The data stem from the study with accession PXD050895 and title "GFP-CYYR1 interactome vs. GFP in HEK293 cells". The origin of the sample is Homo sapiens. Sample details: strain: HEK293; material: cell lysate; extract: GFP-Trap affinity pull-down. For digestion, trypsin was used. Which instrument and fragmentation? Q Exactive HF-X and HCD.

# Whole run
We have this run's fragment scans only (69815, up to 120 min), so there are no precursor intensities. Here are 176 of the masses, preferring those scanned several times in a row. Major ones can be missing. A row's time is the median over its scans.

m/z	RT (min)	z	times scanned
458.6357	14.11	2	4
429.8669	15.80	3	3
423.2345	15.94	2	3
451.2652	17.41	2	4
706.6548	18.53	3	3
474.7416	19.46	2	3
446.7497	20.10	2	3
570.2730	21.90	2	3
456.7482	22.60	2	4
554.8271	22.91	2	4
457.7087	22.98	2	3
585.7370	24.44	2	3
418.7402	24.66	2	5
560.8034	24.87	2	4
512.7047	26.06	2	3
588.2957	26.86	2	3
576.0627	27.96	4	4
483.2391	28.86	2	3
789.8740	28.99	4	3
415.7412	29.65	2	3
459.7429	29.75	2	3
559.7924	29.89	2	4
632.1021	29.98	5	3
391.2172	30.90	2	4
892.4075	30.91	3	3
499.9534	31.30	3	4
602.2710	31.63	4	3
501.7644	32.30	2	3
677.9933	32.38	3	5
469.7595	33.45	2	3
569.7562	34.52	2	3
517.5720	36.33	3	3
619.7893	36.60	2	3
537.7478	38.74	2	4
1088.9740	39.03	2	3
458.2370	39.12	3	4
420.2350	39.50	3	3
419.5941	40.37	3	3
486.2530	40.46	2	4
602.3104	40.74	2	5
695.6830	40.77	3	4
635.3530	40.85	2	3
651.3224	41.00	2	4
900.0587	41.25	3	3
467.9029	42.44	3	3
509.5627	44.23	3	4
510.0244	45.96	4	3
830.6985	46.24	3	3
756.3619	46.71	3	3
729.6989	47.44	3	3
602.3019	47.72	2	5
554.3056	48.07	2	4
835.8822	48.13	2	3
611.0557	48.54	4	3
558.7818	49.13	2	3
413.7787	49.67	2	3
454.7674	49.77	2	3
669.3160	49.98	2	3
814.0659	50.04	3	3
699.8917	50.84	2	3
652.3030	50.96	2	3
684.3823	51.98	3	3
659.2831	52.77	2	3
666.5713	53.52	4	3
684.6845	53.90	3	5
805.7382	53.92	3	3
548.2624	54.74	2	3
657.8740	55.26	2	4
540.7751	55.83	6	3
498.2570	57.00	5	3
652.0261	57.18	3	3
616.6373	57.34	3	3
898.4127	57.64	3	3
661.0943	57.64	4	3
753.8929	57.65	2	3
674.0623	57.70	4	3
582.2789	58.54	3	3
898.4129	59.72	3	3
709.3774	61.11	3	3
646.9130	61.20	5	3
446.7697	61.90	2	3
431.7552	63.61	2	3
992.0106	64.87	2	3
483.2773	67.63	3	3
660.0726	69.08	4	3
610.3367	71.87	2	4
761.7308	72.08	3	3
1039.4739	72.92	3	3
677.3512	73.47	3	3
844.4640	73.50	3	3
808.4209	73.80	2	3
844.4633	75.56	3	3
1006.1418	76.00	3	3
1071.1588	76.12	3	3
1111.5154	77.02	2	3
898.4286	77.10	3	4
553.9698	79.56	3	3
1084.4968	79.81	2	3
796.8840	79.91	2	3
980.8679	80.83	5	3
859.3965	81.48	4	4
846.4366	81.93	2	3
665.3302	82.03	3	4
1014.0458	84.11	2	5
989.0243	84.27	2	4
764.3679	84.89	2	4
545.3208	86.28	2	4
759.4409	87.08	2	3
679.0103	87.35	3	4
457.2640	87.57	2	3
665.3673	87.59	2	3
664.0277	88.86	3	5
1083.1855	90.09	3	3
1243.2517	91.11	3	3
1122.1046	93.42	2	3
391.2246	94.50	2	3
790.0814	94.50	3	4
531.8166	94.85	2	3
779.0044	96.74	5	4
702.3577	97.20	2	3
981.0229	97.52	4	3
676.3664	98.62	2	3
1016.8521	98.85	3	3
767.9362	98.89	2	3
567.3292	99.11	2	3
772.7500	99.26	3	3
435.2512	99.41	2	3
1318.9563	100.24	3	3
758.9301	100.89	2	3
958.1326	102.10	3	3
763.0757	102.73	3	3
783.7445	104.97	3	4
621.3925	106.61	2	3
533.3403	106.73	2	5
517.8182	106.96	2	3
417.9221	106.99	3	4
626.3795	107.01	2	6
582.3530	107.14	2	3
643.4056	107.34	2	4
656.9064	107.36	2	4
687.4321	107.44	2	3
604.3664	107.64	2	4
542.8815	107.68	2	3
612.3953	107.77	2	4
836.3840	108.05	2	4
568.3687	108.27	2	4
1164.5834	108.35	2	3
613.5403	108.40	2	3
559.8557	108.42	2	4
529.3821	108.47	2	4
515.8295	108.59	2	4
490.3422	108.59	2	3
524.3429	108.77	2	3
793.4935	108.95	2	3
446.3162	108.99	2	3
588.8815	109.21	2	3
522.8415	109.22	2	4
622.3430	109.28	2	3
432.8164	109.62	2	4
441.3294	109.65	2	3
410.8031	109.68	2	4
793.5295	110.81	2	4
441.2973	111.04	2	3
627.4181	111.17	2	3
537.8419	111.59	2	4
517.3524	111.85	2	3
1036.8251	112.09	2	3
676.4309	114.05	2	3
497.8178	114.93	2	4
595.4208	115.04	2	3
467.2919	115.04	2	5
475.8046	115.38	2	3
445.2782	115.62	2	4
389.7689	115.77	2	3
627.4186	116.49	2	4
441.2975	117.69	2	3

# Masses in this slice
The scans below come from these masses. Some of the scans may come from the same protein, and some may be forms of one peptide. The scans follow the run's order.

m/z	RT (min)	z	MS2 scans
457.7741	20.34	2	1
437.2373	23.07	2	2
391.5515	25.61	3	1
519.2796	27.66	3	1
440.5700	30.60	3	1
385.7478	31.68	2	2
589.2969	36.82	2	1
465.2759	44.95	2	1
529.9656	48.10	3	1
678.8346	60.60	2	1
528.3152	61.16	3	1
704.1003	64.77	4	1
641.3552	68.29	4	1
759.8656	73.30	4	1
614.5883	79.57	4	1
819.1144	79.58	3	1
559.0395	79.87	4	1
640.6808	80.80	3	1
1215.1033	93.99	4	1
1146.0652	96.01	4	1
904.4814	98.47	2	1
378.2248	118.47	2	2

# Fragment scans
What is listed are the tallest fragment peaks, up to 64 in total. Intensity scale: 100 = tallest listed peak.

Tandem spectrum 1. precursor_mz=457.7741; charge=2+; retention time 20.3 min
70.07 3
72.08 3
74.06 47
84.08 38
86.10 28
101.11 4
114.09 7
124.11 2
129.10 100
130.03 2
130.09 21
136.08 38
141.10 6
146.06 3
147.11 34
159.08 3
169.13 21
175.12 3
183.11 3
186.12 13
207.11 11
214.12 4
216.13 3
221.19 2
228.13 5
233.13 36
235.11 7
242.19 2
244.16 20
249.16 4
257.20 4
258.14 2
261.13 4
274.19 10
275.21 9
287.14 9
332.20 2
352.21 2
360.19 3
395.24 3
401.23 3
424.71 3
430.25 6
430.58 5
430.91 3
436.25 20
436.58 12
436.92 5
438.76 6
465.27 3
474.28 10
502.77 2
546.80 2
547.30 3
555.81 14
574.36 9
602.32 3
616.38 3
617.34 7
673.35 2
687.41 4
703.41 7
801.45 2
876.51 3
Call: LNAALREK (fairly confident)
Protein: Hyaluronan mediated motility receptor (HMMR, O75330) (or a close relative)
Peak assignments:
* 147.11 = y1
* 616.38 = y5
* 687.41 = y6
* 801.45 = y7
* 401.23 = y7 2+
* 228.13 = b2
* 129.10 = y1-H2O
* 130.09 = y1-NH3
* 258.14 = y2-H2O
* 84.08 = imm. K-NH3
* 86.10 = imm. L/I
* 101.11 = imm. K

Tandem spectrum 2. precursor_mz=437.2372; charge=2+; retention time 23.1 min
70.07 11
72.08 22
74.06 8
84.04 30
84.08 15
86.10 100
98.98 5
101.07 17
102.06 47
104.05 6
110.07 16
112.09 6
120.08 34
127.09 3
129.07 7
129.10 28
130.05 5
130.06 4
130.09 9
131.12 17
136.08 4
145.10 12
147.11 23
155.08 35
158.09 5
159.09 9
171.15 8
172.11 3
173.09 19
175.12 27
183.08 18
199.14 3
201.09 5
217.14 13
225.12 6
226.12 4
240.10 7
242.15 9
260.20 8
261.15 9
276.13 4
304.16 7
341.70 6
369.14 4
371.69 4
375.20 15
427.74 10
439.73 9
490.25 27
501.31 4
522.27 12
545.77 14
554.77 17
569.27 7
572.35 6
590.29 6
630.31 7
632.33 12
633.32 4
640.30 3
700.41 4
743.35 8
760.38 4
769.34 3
Call: LQEELNK (fairly confident)
Protein: Hyaluronan mediated motility receptor (HMMR, O75330) (or a close relative)
Peak assignments:
* 147.11 = y1
* 261.15 = y2
* 632.33 = y5
* 760.38 = y6
* 242.15 = b2
* 129.10 = y1-H2O
* 130.09 = y1-NH3
* 743.35 = y6-NH3
* 371.69 = y6-H2O 2+
* 225.12 = b2-NH3
* 84.04 = imm. E-H2O
* 84.08 = imm. K-NH3
* 86.10 = imm. L/I
* 101.07 = imm. Q
* 102.06 = imm. E

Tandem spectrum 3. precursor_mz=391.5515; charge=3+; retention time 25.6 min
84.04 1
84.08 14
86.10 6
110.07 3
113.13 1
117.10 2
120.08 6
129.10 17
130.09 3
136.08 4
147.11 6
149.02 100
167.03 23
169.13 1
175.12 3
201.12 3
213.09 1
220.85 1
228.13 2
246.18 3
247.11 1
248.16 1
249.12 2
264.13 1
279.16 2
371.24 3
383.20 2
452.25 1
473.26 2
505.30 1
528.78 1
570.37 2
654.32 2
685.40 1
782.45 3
Call: VQYPDAKPVR (fairly confident)
Protein: E3 ubiquitin-protein ligase ARIH1 (ARIH1, Q9Y4X5)
Peak assignments:
* 175.12 = y1
* 371.24 = y3
* 570.37 = y5
* 685.40 = y6
* 782.45 = y7
* 473.26 = y8 2+
* 228.13 = b2
* 528.78 = y9-NH3 2+
* 84.04 = imm. Q-NH3
* 84.08 = imm. K-NH3
* 136.08 = imm. Y

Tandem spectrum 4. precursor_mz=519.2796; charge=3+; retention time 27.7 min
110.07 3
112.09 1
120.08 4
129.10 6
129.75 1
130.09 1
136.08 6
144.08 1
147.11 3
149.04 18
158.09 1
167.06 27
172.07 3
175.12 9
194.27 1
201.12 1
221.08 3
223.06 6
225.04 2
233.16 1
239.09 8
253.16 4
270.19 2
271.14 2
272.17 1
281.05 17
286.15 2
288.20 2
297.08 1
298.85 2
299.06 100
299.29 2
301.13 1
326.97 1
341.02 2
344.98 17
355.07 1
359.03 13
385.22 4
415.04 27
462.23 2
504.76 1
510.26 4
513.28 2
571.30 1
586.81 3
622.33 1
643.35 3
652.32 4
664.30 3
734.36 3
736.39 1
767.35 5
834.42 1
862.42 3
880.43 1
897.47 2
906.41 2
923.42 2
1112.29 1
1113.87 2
Call: NGVIFQEGGEKHLK (fairly confident)
Protein: THO complex subunit 2 (THOC2, Q8NI27)
Peak assignments:
* 147.11 = y1
* 897.47 = y8
* 586.81 = y10 2+
* 643.35 = y11 2+
* 172.07 = b2
* 271.14 = b3
* 129.10 = y1-H2O
* 130.09 = y1-NH3
* 504.76 = y9-NH3 2+
* 144.08 = a2
* 110.07 = imm. H
* 120.08 = imm. F

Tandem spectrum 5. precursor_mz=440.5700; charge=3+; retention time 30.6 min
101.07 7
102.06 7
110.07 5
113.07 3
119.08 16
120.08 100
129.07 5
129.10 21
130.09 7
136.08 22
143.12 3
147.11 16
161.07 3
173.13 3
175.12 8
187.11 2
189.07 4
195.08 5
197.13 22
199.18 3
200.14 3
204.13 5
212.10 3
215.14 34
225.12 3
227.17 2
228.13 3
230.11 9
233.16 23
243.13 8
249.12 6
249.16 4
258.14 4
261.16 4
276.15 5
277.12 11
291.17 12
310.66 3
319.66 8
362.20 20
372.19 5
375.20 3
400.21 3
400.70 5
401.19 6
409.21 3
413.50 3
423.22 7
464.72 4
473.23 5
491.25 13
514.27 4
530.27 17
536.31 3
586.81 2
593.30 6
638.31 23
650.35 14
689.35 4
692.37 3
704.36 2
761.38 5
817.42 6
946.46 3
Call: FILEQQEREK (confident)
Protein: Hyaluronan mediated motility receptor (HMMR, O75330)
Peak assignments:
* 147.11 = y1
* 276.15 = y2
* 689.35 = y5
* 817.42 = y6
* 409.21 = y6 2+
* 946.46 = y7
* 530.27 = y8 2+
* 586.81 = y9 2+
* 261.16 = b2
* 129.10 = y1-H2O
* 130.09 = y1-NH3
* 258.14 = y2-H2O
* 400.21 = y6-H2O 2+
* 400.70 = y6-NH3 2+
* 464.72 = y7-H2O 2+
* 514.27 = b8-NH3 2+
* 233.16 = a2
* 101.07 = imm. Q
* 102.06 = imm. E
* 120.08 = imm. F

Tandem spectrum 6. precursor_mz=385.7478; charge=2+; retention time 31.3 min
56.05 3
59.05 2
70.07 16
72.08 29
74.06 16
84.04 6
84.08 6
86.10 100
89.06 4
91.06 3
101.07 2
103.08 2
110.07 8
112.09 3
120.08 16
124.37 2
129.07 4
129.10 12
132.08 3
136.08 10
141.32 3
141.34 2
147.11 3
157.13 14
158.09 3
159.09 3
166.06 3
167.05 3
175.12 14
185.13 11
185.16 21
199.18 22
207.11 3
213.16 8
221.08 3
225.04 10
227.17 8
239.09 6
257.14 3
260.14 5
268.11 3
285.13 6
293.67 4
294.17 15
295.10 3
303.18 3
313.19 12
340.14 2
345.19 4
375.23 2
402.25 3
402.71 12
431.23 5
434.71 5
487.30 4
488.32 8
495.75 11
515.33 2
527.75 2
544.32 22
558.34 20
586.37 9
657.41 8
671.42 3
Call: LAALVQR (confident)
Protein: Coiled-coil domain-containing protein 85B (CCDC85B, Q15834)
Peak assignments:
* 175.12 = y1
* 303.18 = y2
* 402.25 = y3
* 515.33 = y4
* 586.37 = y5
* 657.41 = y6
* 185.13 = b2
* 158.09 = y1-NH3
* 157.13 = a2
* 72.08 = imm. V
* 84.04 = imm. Q-NH3
* 86.10 = imm. L/I
* 101.07 = imm. Q
* 112.09 = imm. R-NH3

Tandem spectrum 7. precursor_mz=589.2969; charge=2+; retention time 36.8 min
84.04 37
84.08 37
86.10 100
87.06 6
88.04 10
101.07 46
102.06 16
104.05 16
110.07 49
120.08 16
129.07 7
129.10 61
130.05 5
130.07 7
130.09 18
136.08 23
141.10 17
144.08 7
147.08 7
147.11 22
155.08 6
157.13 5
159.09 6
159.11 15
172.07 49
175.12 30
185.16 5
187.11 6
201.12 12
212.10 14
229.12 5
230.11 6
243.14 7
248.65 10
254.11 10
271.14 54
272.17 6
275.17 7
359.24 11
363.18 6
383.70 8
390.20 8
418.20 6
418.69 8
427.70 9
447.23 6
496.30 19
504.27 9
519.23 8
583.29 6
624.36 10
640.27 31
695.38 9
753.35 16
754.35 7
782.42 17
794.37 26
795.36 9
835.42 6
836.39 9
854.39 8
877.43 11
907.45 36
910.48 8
Compared with scan 4, this peptide measures about 378.24 Da lighter. Shared peaks include that scan's b2, b3 and y1. Moved by the same mass: that scan's y8 to 519.23 (y5 here).
Call: NGVIFQEGGEK (confident)
Protein: THO complex subunit 2 (THOC2, Q8NI27)
Peak assignments:
* 147.11 = y1
* 390.20 = y4
* 519.23 = y5
* 794.37 = y7
* 907.45 = y8
* 172.07 = b2
* 271.14 = b3
* 129.10 = y1-H2O
* 130.09 = y1-NH3
* 254.11 = b3-NH3
* 87.06 = a1
* 144.08 = a2
* 243.14 = a3
* 84.04 = imm. E-H2O
* 84.08 = imm. K-NH3
* 86.10 = imm. L/I
* 101.07 = imm. Q
* 102.06 = imm. E
* 120.08 = imm. F

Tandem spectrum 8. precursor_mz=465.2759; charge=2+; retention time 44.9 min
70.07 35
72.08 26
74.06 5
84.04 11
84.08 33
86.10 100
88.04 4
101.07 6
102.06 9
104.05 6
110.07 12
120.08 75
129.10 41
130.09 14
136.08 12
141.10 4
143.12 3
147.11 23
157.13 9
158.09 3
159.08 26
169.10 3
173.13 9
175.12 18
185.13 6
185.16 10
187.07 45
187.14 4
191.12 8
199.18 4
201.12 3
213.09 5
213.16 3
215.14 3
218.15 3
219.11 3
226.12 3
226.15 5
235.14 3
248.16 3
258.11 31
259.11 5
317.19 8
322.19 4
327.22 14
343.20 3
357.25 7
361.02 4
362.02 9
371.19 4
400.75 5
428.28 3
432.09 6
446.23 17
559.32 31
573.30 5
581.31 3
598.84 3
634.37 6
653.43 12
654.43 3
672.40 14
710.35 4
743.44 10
Call: [+42.0106]-SFPKAPLK (confident)
Protein: Hyaluronan mediated motility receptor (HMMR, O75330)
Peak assignments:
* 147.11 = y1
* 357.25 = y3
* 428.28 = y4
* 653.43 = y6
* 327.22 = y6 2+
* 400.75 = y7 2+
* 573.30 = b5
* 129.10 = y1-H2O
* 130.09 = y1-NH3
* 259.11 = b2-H2O
* 102.06 = a1
* 70.07 = imm. P
* 84.08 = imm. K-NH3
* 86.10 = imm. L/I
* 120.08 = imm. F

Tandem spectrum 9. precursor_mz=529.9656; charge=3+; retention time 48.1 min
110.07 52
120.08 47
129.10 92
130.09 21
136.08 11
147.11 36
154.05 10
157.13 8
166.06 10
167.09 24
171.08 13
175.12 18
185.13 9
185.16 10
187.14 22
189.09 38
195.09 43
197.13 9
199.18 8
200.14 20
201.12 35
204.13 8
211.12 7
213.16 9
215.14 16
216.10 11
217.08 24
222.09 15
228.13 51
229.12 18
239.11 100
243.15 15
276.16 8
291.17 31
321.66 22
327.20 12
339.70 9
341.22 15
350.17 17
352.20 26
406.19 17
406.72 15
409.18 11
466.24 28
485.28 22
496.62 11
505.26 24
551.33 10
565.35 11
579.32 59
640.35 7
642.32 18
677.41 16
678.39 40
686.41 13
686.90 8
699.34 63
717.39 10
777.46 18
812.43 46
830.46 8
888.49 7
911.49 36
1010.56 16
Call: SEEIKIELEKLEK (fairly confident)
Protein: HAUS augmin-like complex subunit 1 (HAUS1, Q96CS2)
Peak assignments:
* 147.11 = y1
* 565.35 = y9 2+
* 686.41 = y11 2+
* 217.08 = b2
* 129.10 = y1-H2O
* 130.09 = y1-NH3
* 677.41 = y11-H2O 2+
* 189.09 = a2

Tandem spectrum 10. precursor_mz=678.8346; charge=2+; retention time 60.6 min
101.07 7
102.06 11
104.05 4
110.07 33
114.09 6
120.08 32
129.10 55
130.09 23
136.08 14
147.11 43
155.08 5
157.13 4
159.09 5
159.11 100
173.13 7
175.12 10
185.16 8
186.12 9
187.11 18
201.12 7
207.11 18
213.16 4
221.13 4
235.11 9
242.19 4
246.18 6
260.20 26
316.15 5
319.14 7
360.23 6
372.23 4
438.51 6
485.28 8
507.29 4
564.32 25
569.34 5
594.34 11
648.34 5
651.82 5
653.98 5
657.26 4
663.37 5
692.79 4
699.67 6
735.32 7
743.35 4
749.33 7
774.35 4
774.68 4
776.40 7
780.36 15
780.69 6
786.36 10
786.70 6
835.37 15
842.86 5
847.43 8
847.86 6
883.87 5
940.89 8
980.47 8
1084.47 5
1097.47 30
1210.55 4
Call: TFREWDFDLK (fairly confident)
Protein: Translation machinery-associated protein 16 (TMA16, Q96EY4)
Peak assignments:
* 147.11 = y1
* 260.20 = y2
* 835.37 = b6
* 1097.47 = b8
* 1210.55 = b9
* 129.10 = y1-H2O
* 130.09 = y1-NH3
* 242.19 = y2-H2O
* 221.13 = a2
* 102.06 = imm. E
* 120.08 = imm. F
* 159.09 = imm. W

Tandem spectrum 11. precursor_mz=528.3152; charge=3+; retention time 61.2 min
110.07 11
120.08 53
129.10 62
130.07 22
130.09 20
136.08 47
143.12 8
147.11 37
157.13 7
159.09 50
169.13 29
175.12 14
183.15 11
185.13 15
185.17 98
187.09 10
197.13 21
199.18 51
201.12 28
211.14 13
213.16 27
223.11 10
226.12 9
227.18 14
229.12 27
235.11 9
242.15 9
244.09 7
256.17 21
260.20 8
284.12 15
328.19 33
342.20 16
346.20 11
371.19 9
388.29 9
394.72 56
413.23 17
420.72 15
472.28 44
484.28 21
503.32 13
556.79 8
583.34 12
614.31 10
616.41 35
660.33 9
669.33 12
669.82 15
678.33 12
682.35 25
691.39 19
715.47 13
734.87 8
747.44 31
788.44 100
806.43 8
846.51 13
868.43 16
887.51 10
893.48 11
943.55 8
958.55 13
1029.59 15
Call: LVDIIAAVPPQYRK (confident)
Protein: Elongator complex protein 3 (ELP3, Q9H9T3)
Peak assignments:
* 147.11 = y1
* 691.39 = y5
* 346.20 = y5 2+
* 788.44 = y6
* 394.72 = y6 2+
* 887.51 = y7
* 958.55 = y8
* 1029.59 = y9
* 213.16 = b2
* 328.19 = b3
* 129.10 = y1-H2O
* 130.09 = y1-NH3
* 185.17 = a2
* 242.15 = int. AAV
* 256.17 = int. IAA
* 342.20 = int. DII
* 136.08 = imm. Y

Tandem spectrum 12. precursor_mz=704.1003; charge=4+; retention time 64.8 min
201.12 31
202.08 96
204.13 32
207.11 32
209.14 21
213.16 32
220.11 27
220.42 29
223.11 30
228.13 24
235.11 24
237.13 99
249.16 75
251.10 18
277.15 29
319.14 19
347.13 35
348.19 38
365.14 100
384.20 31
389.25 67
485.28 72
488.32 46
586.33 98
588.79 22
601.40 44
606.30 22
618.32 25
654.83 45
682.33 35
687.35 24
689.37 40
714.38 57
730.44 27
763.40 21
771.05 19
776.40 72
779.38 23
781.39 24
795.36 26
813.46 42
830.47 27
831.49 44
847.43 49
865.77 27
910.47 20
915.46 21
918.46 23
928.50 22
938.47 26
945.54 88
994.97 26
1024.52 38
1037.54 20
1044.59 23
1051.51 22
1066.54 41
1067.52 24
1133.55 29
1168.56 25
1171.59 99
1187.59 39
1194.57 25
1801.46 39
Call: NSYIAYIEDHSGNGTFVNTELVGKGK (confident)
Protein: Serine/threonine-protein kinase Chk2 (CHEK2, O96017)
Peak assignments:
* 204.13 = y2
* 389.25 = y4
* 488.32 = y5
* 601.40 = y6
* 730.44 = y7
* 831.49 = y8
* 945.54 = y9
* 1044.59 = y10
* 994.97 = y19 2+
* 1051.51 = y20 2+
* 1168.56 = y22 2+
* 779.38 = y22 3+
* 202.08 = b2
* 365.14 = b3
* 928.50 = y9-NH3
* 347.13 = b3-H2O
* 348.19 = int. YIA

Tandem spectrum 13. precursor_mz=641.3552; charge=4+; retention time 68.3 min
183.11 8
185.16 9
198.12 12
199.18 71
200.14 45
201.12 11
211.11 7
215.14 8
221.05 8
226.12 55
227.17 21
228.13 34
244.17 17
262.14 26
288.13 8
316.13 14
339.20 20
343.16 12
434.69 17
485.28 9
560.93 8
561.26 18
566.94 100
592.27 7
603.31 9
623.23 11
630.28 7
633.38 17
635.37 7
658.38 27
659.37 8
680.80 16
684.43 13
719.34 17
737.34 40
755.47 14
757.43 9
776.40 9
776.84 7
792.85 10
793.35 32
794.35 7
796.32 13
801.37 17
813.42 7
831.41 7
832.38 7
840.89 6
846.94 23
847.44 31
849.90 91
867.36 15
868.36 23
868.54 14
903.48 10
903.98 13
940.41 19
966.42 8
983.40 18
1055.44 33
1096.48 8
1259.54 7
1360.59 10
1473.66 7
Call: EVIKEKGLEHVTVDDLVAEITPK (tentative)
Protein: Transcription and mRNA export factor ENY2 (ENY2, Q9NPA8), if the peptide is right
Peak assignments:
* 244.17 = y2
* 658.38 = y6
* 757.43 = y7
* 846.94 = b15 2+
* 903.48 = b16 2+
* 659.37 = b18 3+
* 211.11 = b2-H2O
* 201.12 = a2
* 847.44 = b15 2+ iso1
* 903.98 = b16 2+ iso1

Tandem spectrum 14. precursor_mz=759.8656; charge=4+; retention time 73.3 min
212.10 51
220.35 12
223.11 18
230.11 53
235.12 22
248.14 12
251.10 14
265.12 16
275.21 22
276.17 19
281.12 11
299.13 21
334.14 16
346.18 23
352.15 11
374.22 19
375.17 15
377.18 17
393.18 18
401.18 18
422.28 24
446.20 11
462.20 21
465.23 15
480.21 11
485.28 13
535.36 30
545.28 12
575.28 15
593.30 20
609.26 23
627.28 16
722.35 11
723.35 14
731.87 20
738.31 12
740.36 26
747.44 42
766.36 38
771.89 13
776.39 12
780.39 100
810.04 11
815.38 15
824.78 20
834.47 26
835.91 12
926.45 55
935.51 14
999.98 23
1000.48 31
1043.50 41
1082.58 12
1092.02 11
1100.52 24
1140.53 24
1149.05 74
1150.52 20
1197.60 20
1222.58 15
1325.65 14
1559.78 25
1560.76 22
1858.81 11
Call: ISYTQFPNSFYEPHQDFTSPDIFKK (confident)
Protein: Serine/threonine-protein kinase VRK2 (VRK2, Q86Y07)
Peak assignments:
* 275.21 = y2
* 422.28 = y3
* 535.36 = y4
* 747.44 = y6
* 374.22 = y6 2+
* 834.47 = y7
* 935.51 = y8
* 1082.58 = y9
* 1197.60 = y10
* 731.87 = y12 2+
* 1559.78 = y13
* 780.39 = y13 2+
* 926.45 = y15 2+
* 999.98 = y16 2+
* 1043.50 = y17 2+
* 1100.52 = y18 2+
* 1149.05 = y19 2+
* 766.36 = y19 3+
* 1222.58 = y20 2+
* 815.38 = y20 3+
* 465.23 = b4
* 593.30 = b5
* 740.36 = b6
* 771.89 = y13-NH3 2+
* 835.91 = y14-H2O 2+
* 1092.02 = y18-NH3 2+
* 1140.53 = y19-NH3 2+
* 346.18 = b3-H2O
* 575.28 = b5-H2O
* 722.35 = b6-H2O
* 212.10 = int. PN
* 223.11 = int. SY-CO
* 230.11 = int. TQ
* 251.10 = int. SY
* 265.12 = int. YT
* 276.17 = int. FK
* 281.12 = int. PNS-H2O
* 299.13 = int. PNS
* 334.14 = int. SYT-H2O
* 352.15 = int. SYT
* 375.17 = int. YTQ-H2O
* 377.18 = int. TQF
* 393.18 = int. YTQ
* 446.20 = int. FPNS
* 480.21 = int. SYTQ
* 609.26 = int. PNSFY
* 738.31 = int. PNSFYE
* 1000.48 = y16 2+ iso1

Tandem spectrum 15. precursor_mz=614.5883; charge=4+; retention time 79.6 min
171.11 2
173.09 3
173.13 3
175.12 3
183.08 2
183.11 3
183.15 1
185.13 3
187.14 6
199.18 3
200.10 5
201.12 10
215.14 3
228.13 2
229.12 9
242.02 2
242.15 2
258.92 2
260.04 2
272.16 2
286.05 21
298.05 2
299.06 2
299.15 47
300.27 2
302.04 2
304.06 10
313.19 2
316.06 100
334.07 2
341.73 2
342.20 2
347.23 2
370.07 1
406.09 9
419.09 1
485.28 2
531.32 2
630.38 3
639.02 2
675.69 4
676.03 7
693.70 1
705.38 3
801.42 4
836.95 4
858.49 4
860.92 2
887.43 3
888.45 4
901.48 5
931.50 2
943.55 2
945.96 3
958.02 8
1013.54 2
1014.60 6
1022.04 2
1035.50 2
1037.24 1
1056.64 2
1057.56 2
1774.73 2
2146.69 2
Call: LDIAQLEENLKEKNDEILSLK (fairly confident)
Protein: Hyaluronan mediated motility receptor (HMMR, O75330)
Peak assignments:
* 347.23 = y3
* 931.50 = y8
* 836.95 = y14 2+
* 901.48 = y15 2+
* 958.02 = y16 2+
* 639.02 = y16 3+
* 1022.04 = y17 2+
* 1057.56 = y18 2+
* 705.38 = y18 3+
* 229.12 = b2
* 342.20 = b3
* 1013.54 = y17-NH3 2+
* 201.12 = a2

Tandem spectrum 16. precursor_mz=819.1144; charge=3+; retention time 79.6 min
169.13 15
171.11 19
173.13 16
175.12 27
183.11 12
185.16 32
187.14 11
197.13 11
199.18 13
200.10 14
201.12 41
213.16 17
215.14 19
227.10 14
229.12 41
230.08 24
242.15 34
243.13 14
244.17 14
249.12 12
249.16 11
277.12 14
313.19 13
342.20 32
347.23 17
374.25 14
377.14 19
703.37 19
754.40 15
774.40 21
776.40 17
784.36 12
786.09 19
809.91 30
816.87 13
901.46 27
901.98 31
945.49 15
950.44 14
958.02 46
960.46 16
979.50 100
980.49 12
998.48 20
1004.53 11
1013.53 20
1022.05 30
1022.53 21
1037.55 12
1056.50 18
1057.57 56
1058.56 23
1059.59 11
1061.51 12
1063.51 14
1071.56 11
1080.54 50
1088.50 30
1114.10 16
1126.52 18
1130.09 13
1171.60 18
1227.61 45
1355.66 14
Same neutral mass as scan 15, at another charge and at about the same time. The peaks in common include that scan's b2, b3, y3, y16 2+, y17 2+ and y18 2+.
Call: LDIAQLEENLKEKNDEILSLK (fairly confident)
Protein: Hyaluronan mediated motility receptor (HMMR, O75330)
Peak assignments:
* 347.23 = y3
* 1059.59 = y9
* 958.02 = y16 2+
* 1022.05 = y17 2+
* 1057.57 = y18 2+
* 1114.10 = y19 2+
* 1171.60 = y20 2+
* 229.12 = b2
* 342.20 = b3
* 1013.53 = y17-NH3 2+
* 754.40 = b13-NH3 2+
* 201.12 = a2
* 313.19 = int. IAQ

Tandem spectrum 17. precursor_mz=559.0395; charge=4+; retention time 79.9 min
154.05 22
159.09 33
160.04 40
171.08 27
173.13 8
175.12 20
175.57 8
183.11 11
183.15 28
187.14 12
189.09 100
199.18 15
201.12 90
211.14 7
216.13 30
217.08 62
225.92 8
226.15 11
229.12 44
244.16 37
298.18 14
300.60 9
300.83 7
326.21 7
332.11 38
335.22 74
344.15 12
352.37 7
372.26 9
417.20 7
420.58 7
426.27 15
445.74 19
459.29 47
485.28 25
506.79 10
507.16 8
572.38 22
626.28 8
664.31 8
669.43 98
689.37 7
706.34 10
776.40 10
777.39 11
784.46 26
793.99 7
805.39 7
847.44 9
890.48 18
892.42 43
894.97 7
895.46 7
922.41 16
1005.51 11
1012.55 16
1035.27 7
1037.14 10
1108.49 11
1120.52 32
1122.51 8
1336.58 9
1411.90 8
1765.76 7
Call: SEDISKFDWLDLDPLSKPK (confident)
Protein: Phosphatidylinositol 4-phosphate 3-kinase C2 domain-containing subunit alpha (PIK3C2A, O00443)
Peak assignments:
* 244.16 = y2
* 372.26 = y3
* 459.29 = y4
* 572.38 = y5
* 669.43 = y6
* 335.22 = y6 2+
* 784.46 = y7
* 1012.55 = y9
* 506.79 = y9 2+
* 894.97 = y15 2+
* 217.08 = b2
* 332.11 = b3
* 922.41 = b8
* 1108.49 = b9
* 226.15 = y2-H2O
* 326.21 = y6-H2O 2+
* 189.09 = a2
* 173.13 = int. IS-CO
* 183.11 = int. IS-H2O
* 183.15 = int. PL-CO
* 201.12 = int. IS
* 211.14 = int. PL
* 216.13 = int. SK
* 229.12 = int. DI
* 298.18 = int. PLS
* 344.15 = int. DLD
* 426.27 = int. PLSK
* 159.09 = imm. W

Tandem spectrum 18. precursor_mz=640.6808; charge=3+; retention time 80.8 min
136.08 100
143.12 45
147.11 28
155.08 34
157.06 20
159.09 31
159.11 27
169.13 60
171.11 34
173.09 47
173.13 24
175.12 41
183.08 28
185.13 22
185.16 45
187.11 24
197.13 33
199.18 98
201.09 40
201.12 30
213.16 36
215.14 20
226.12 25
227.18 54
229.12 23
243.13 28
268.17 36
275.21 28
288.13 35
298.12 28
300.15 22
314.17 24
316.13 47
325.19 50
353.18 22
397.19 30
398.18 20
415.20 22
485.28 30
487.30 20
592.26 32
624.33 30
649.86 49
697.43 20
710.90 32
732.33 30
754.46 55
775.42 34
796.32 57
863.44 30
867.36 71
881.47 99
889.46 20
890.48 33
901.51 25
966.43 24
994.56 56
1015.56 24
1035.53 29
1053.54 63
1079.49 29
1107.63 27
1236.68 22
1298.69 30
Call: EAAVEALELLGATYVDKK (confident)
Protein: Protein fem-1 homolog A (FEM1A, Q9BSK4)
Peak assignments:
* 147.11 = y1
* 275.21 = y2
* 881.47 = y8
* 994.56 = y9
* 1107.63 = y10
* 1236.68 = y11
* 710.90 = y13 2+
* 775.42 = y14 2+
* 201.09 = b2
* 187.11 = y3-NH3 2+
* 183.08 = b2-H2O
* 353.18 = b4-H2O
* 173.09 = a2
* 300.15 = int. AVE
* 314.17 = int. EAL
* 136.08 = imm. Y

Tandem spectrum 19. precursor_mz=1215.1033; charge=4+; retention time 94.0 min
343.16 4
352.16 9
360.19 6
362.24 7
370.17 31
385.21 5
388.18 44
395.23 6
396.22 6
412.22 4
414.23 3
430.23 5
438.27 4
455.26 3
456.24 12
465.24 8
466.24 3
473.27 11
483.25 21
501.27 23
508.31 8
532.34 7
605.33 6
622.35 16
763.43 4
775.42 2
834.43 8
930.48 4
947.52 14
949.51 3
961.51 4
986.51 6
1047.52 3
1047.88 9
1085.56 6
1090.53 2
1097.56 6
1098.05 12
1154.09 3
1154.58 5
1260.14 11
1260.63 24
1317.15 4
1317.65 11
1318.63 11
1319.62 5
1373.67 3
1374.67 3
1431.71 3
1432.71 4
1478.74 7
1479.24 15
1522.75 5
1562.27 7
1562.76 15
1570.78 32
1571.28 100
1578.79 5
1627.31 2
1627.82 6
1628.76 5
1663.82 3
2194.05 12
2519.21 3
Call: unassigned

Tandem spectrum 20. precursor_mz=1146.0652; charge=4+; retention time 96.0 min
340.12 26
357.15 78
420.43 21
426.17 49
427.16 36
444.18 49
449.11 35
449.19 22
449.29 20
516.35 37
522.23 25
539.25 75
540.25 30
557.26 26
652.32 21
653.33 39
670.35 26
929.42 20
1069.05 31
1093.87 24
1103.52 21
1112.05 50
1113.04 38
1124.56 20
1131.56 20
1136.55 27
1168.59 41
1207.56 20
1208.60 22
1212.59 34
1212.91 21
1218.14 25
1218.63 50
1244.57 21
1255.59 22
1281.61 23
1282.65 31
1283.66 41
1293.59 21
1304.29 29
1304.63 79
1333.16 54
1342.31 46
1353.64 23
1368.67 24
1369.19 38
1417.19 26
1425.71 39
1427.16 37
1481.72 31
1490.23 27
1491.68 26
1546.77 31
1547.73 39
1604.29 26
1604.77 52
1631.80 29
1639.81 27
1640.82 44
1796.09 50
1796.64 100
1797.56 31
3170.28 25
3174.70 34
Call: NNQSIIFENNQADLENATEVLSGYLERDISQDSLQDIKQK picked at isotope +1 (fairly confident)
Protein: E3 ubiquitin-protein ligase ARIH1 (ARIH1, Q9Y4X5)
Peak assignments:
* 516.35 = y4
* 1112.05 = y19 2+
* 1168.59 = y20 2+
* 1218.14 = y21 2+
* 1282.65 = y22 2+
* 1333.16 = y23 2+
* 1368.67 = y24 2+
* 1425.71 = y25 2+
* 1490.23 = y26 2+
* 1546.77 = y27 2+
* 1604.29 = y28 2+
* 1639.81 = y29 2+
* 1304.29 = y34 3+
* 357.15 = b3
* 444.18 = b4
* 557.26 = b5
* 670.35 = b6
* 1103.52 = y19-NH3 2+
* 1417.19 = y25-NH3 2+
* 1481.72 = y26-NH3 2+
* 340.12 = b3-NH3
* 426.17 = b4-H2O
* 427.16 = b4-NH3
* 539.25 = b5-H2O
* 540.25 = b5-NH3
* 652.32 = b6-H2O
* 653.33 = b6-NH3
* 929.42 = b8-NH3
* 1304.63 = y34 3+ iso1

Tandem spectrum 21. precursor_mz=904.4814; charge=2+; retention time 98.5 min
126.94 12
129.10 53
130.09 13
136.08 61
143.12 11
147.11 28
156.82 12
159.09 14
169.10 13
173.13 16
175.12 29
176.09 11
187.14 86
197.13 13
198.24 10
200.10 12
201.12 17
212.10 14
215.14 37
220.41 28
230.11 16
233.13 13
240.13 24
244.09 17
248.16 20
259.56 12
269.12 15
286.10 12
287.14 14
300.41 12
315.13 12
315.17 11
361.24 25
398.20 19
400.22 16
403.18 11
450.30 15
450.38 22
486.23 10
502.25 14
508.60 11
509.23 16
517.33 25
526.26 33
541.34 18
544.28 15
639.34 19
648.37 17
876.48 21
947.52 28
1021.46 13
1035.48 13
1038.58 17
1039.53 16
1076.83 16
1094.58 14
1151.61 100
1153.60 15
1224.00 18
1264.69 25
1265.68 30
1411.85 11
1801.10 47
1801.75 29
Call: GSLGTQIGFADLMGVLTK (confident)
Protein: Protein fem-1 homolog A (FEM1A, Q9BSK4)
Peak assignments:
* 147.11 = y1
* 248.16 = y2
* 361.24 = y3
* 517.33 = y5
* 648.37 = y6
* 876.48 = y8
* 947.52 = y9
* 1094.58 = y10
* 1151.61 = y11
* 1264.69 = y12
* 315.17 = b4
* 544.28 = b6
* 129.10 = y1-H2O
* 130.09 = y1-NH3
* 240.13 = b3-H2O
* 398.20 = b5-H2O
* 526.26 = b6-H2O
* 639.34 = b7-H2O
* 269.12 = int. GTQ-H2O
* 287.14 = int. GTQ
* 400.22 = int. LGTQ
* 1265.68 = y12 iso1

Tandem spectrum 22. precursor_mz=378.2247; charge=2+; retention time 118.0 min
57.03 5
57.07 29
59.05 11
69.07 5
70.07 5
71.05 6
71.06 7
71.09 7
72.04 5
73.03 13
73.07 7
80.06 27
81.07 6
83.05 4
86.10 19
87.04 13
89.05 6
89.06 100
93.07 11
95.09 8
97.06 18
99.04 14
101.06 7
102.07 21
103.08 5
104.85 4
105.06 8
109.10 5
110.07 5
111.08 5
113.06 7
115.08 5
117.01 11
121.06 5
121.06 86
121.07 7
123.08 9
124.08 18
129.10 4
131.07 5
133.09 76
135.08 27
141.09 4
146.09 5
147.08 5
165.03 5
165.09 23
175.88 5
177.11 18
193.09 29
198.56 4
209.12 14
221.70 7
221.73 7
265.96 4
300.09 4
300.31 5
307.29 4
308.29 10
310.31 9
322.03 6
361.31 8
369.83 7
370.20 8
Call: none found

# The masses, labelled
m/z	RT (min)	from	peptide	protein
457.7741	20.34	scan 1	LNAALREK	HMMR (or a close relative)
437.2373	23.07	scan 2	LQEELNK	HMMR (or a close relative)
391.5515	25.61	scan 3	VQYPDAKPVR	ARIH1
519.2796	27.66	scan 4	NGVIFQEGGEKHLK	THOC2
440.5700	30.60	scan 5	FILEQQEREK	HMMR
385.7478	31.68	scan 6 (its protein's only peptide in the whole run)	LAALVQR	CCDC85B (rests on one peptide)
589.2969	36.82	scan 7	NGVIFQEGGEK	THOC2
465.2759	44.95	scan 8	[+42.0106]-SFPKAPLK	HMMR
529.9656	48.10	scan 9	SEEIKIELEKLEK	HAUS1
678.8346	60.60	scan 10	TFREWDFDLK	TMA16
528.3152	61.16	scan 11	LVDIIAAVPPQYRK	ELP3
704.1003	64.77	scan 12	NSYIAYIEDHSGNGTFVNTELVGKGK	CHEK2
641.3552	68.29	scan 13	EVIKEKGLEHVTVDDLVAEITPK (uncertain)	ENY2, if the peptide is right
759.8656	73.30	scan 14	ISYTQFPNSFYEPHQDFTSPDIFKK	VRK2
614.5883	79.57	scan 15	LDIAQLEENLKEKNDEILSLK	HMMR
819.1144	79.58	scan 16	LDIAQLEENLKEKNDEILSLK	HMMR
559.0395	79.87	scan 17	SEDISKFDWLDLDPLSKPK	PIK3C2A
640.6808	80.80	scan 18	EAAVEALELLGATYVDKK	FEM1A
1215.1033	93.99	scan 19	not assigned	-
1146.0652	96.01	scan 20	NNQSIIFENNQADLENATEVLSGYLERDISQDSLQDIKQK picked at isotope +1	ARIH1
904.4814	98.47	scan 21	GSLGTQIGFADLMGVLTK	FEM1A
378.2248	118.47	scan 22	not assigned	-

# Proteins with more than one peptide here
- Scans 1, 2, 5, 8, 15 and 16: 5 peptides of Hyaluronan mediated motility receptor (HMMR, O75330). These scans cover residues 2-9, 119-126, 252-272, 325-334 and 672-678 of its 724 residues. 2 of the peptides could also come from a close relative.
- Scans 3 and 20: 2 peptides of E3 ubiquitin-protein ligase ARIH1 (ARIH1, Q9Y4X5). These scans cover residues 287-296 and 485-524 of its 557 residues.
- Scans 4 and 7: 2 peptides of THO complex subunit 2 (THOC2, Q8NI27). These scans cover residues 751-764 of its 1593 residues.
- Scans 18 and 21: 2 peptides of Protein fem-1 homolog A (FEM1A, Q9BSK4). These scans cover residues 295-312 and 453-470 of its 669 residues.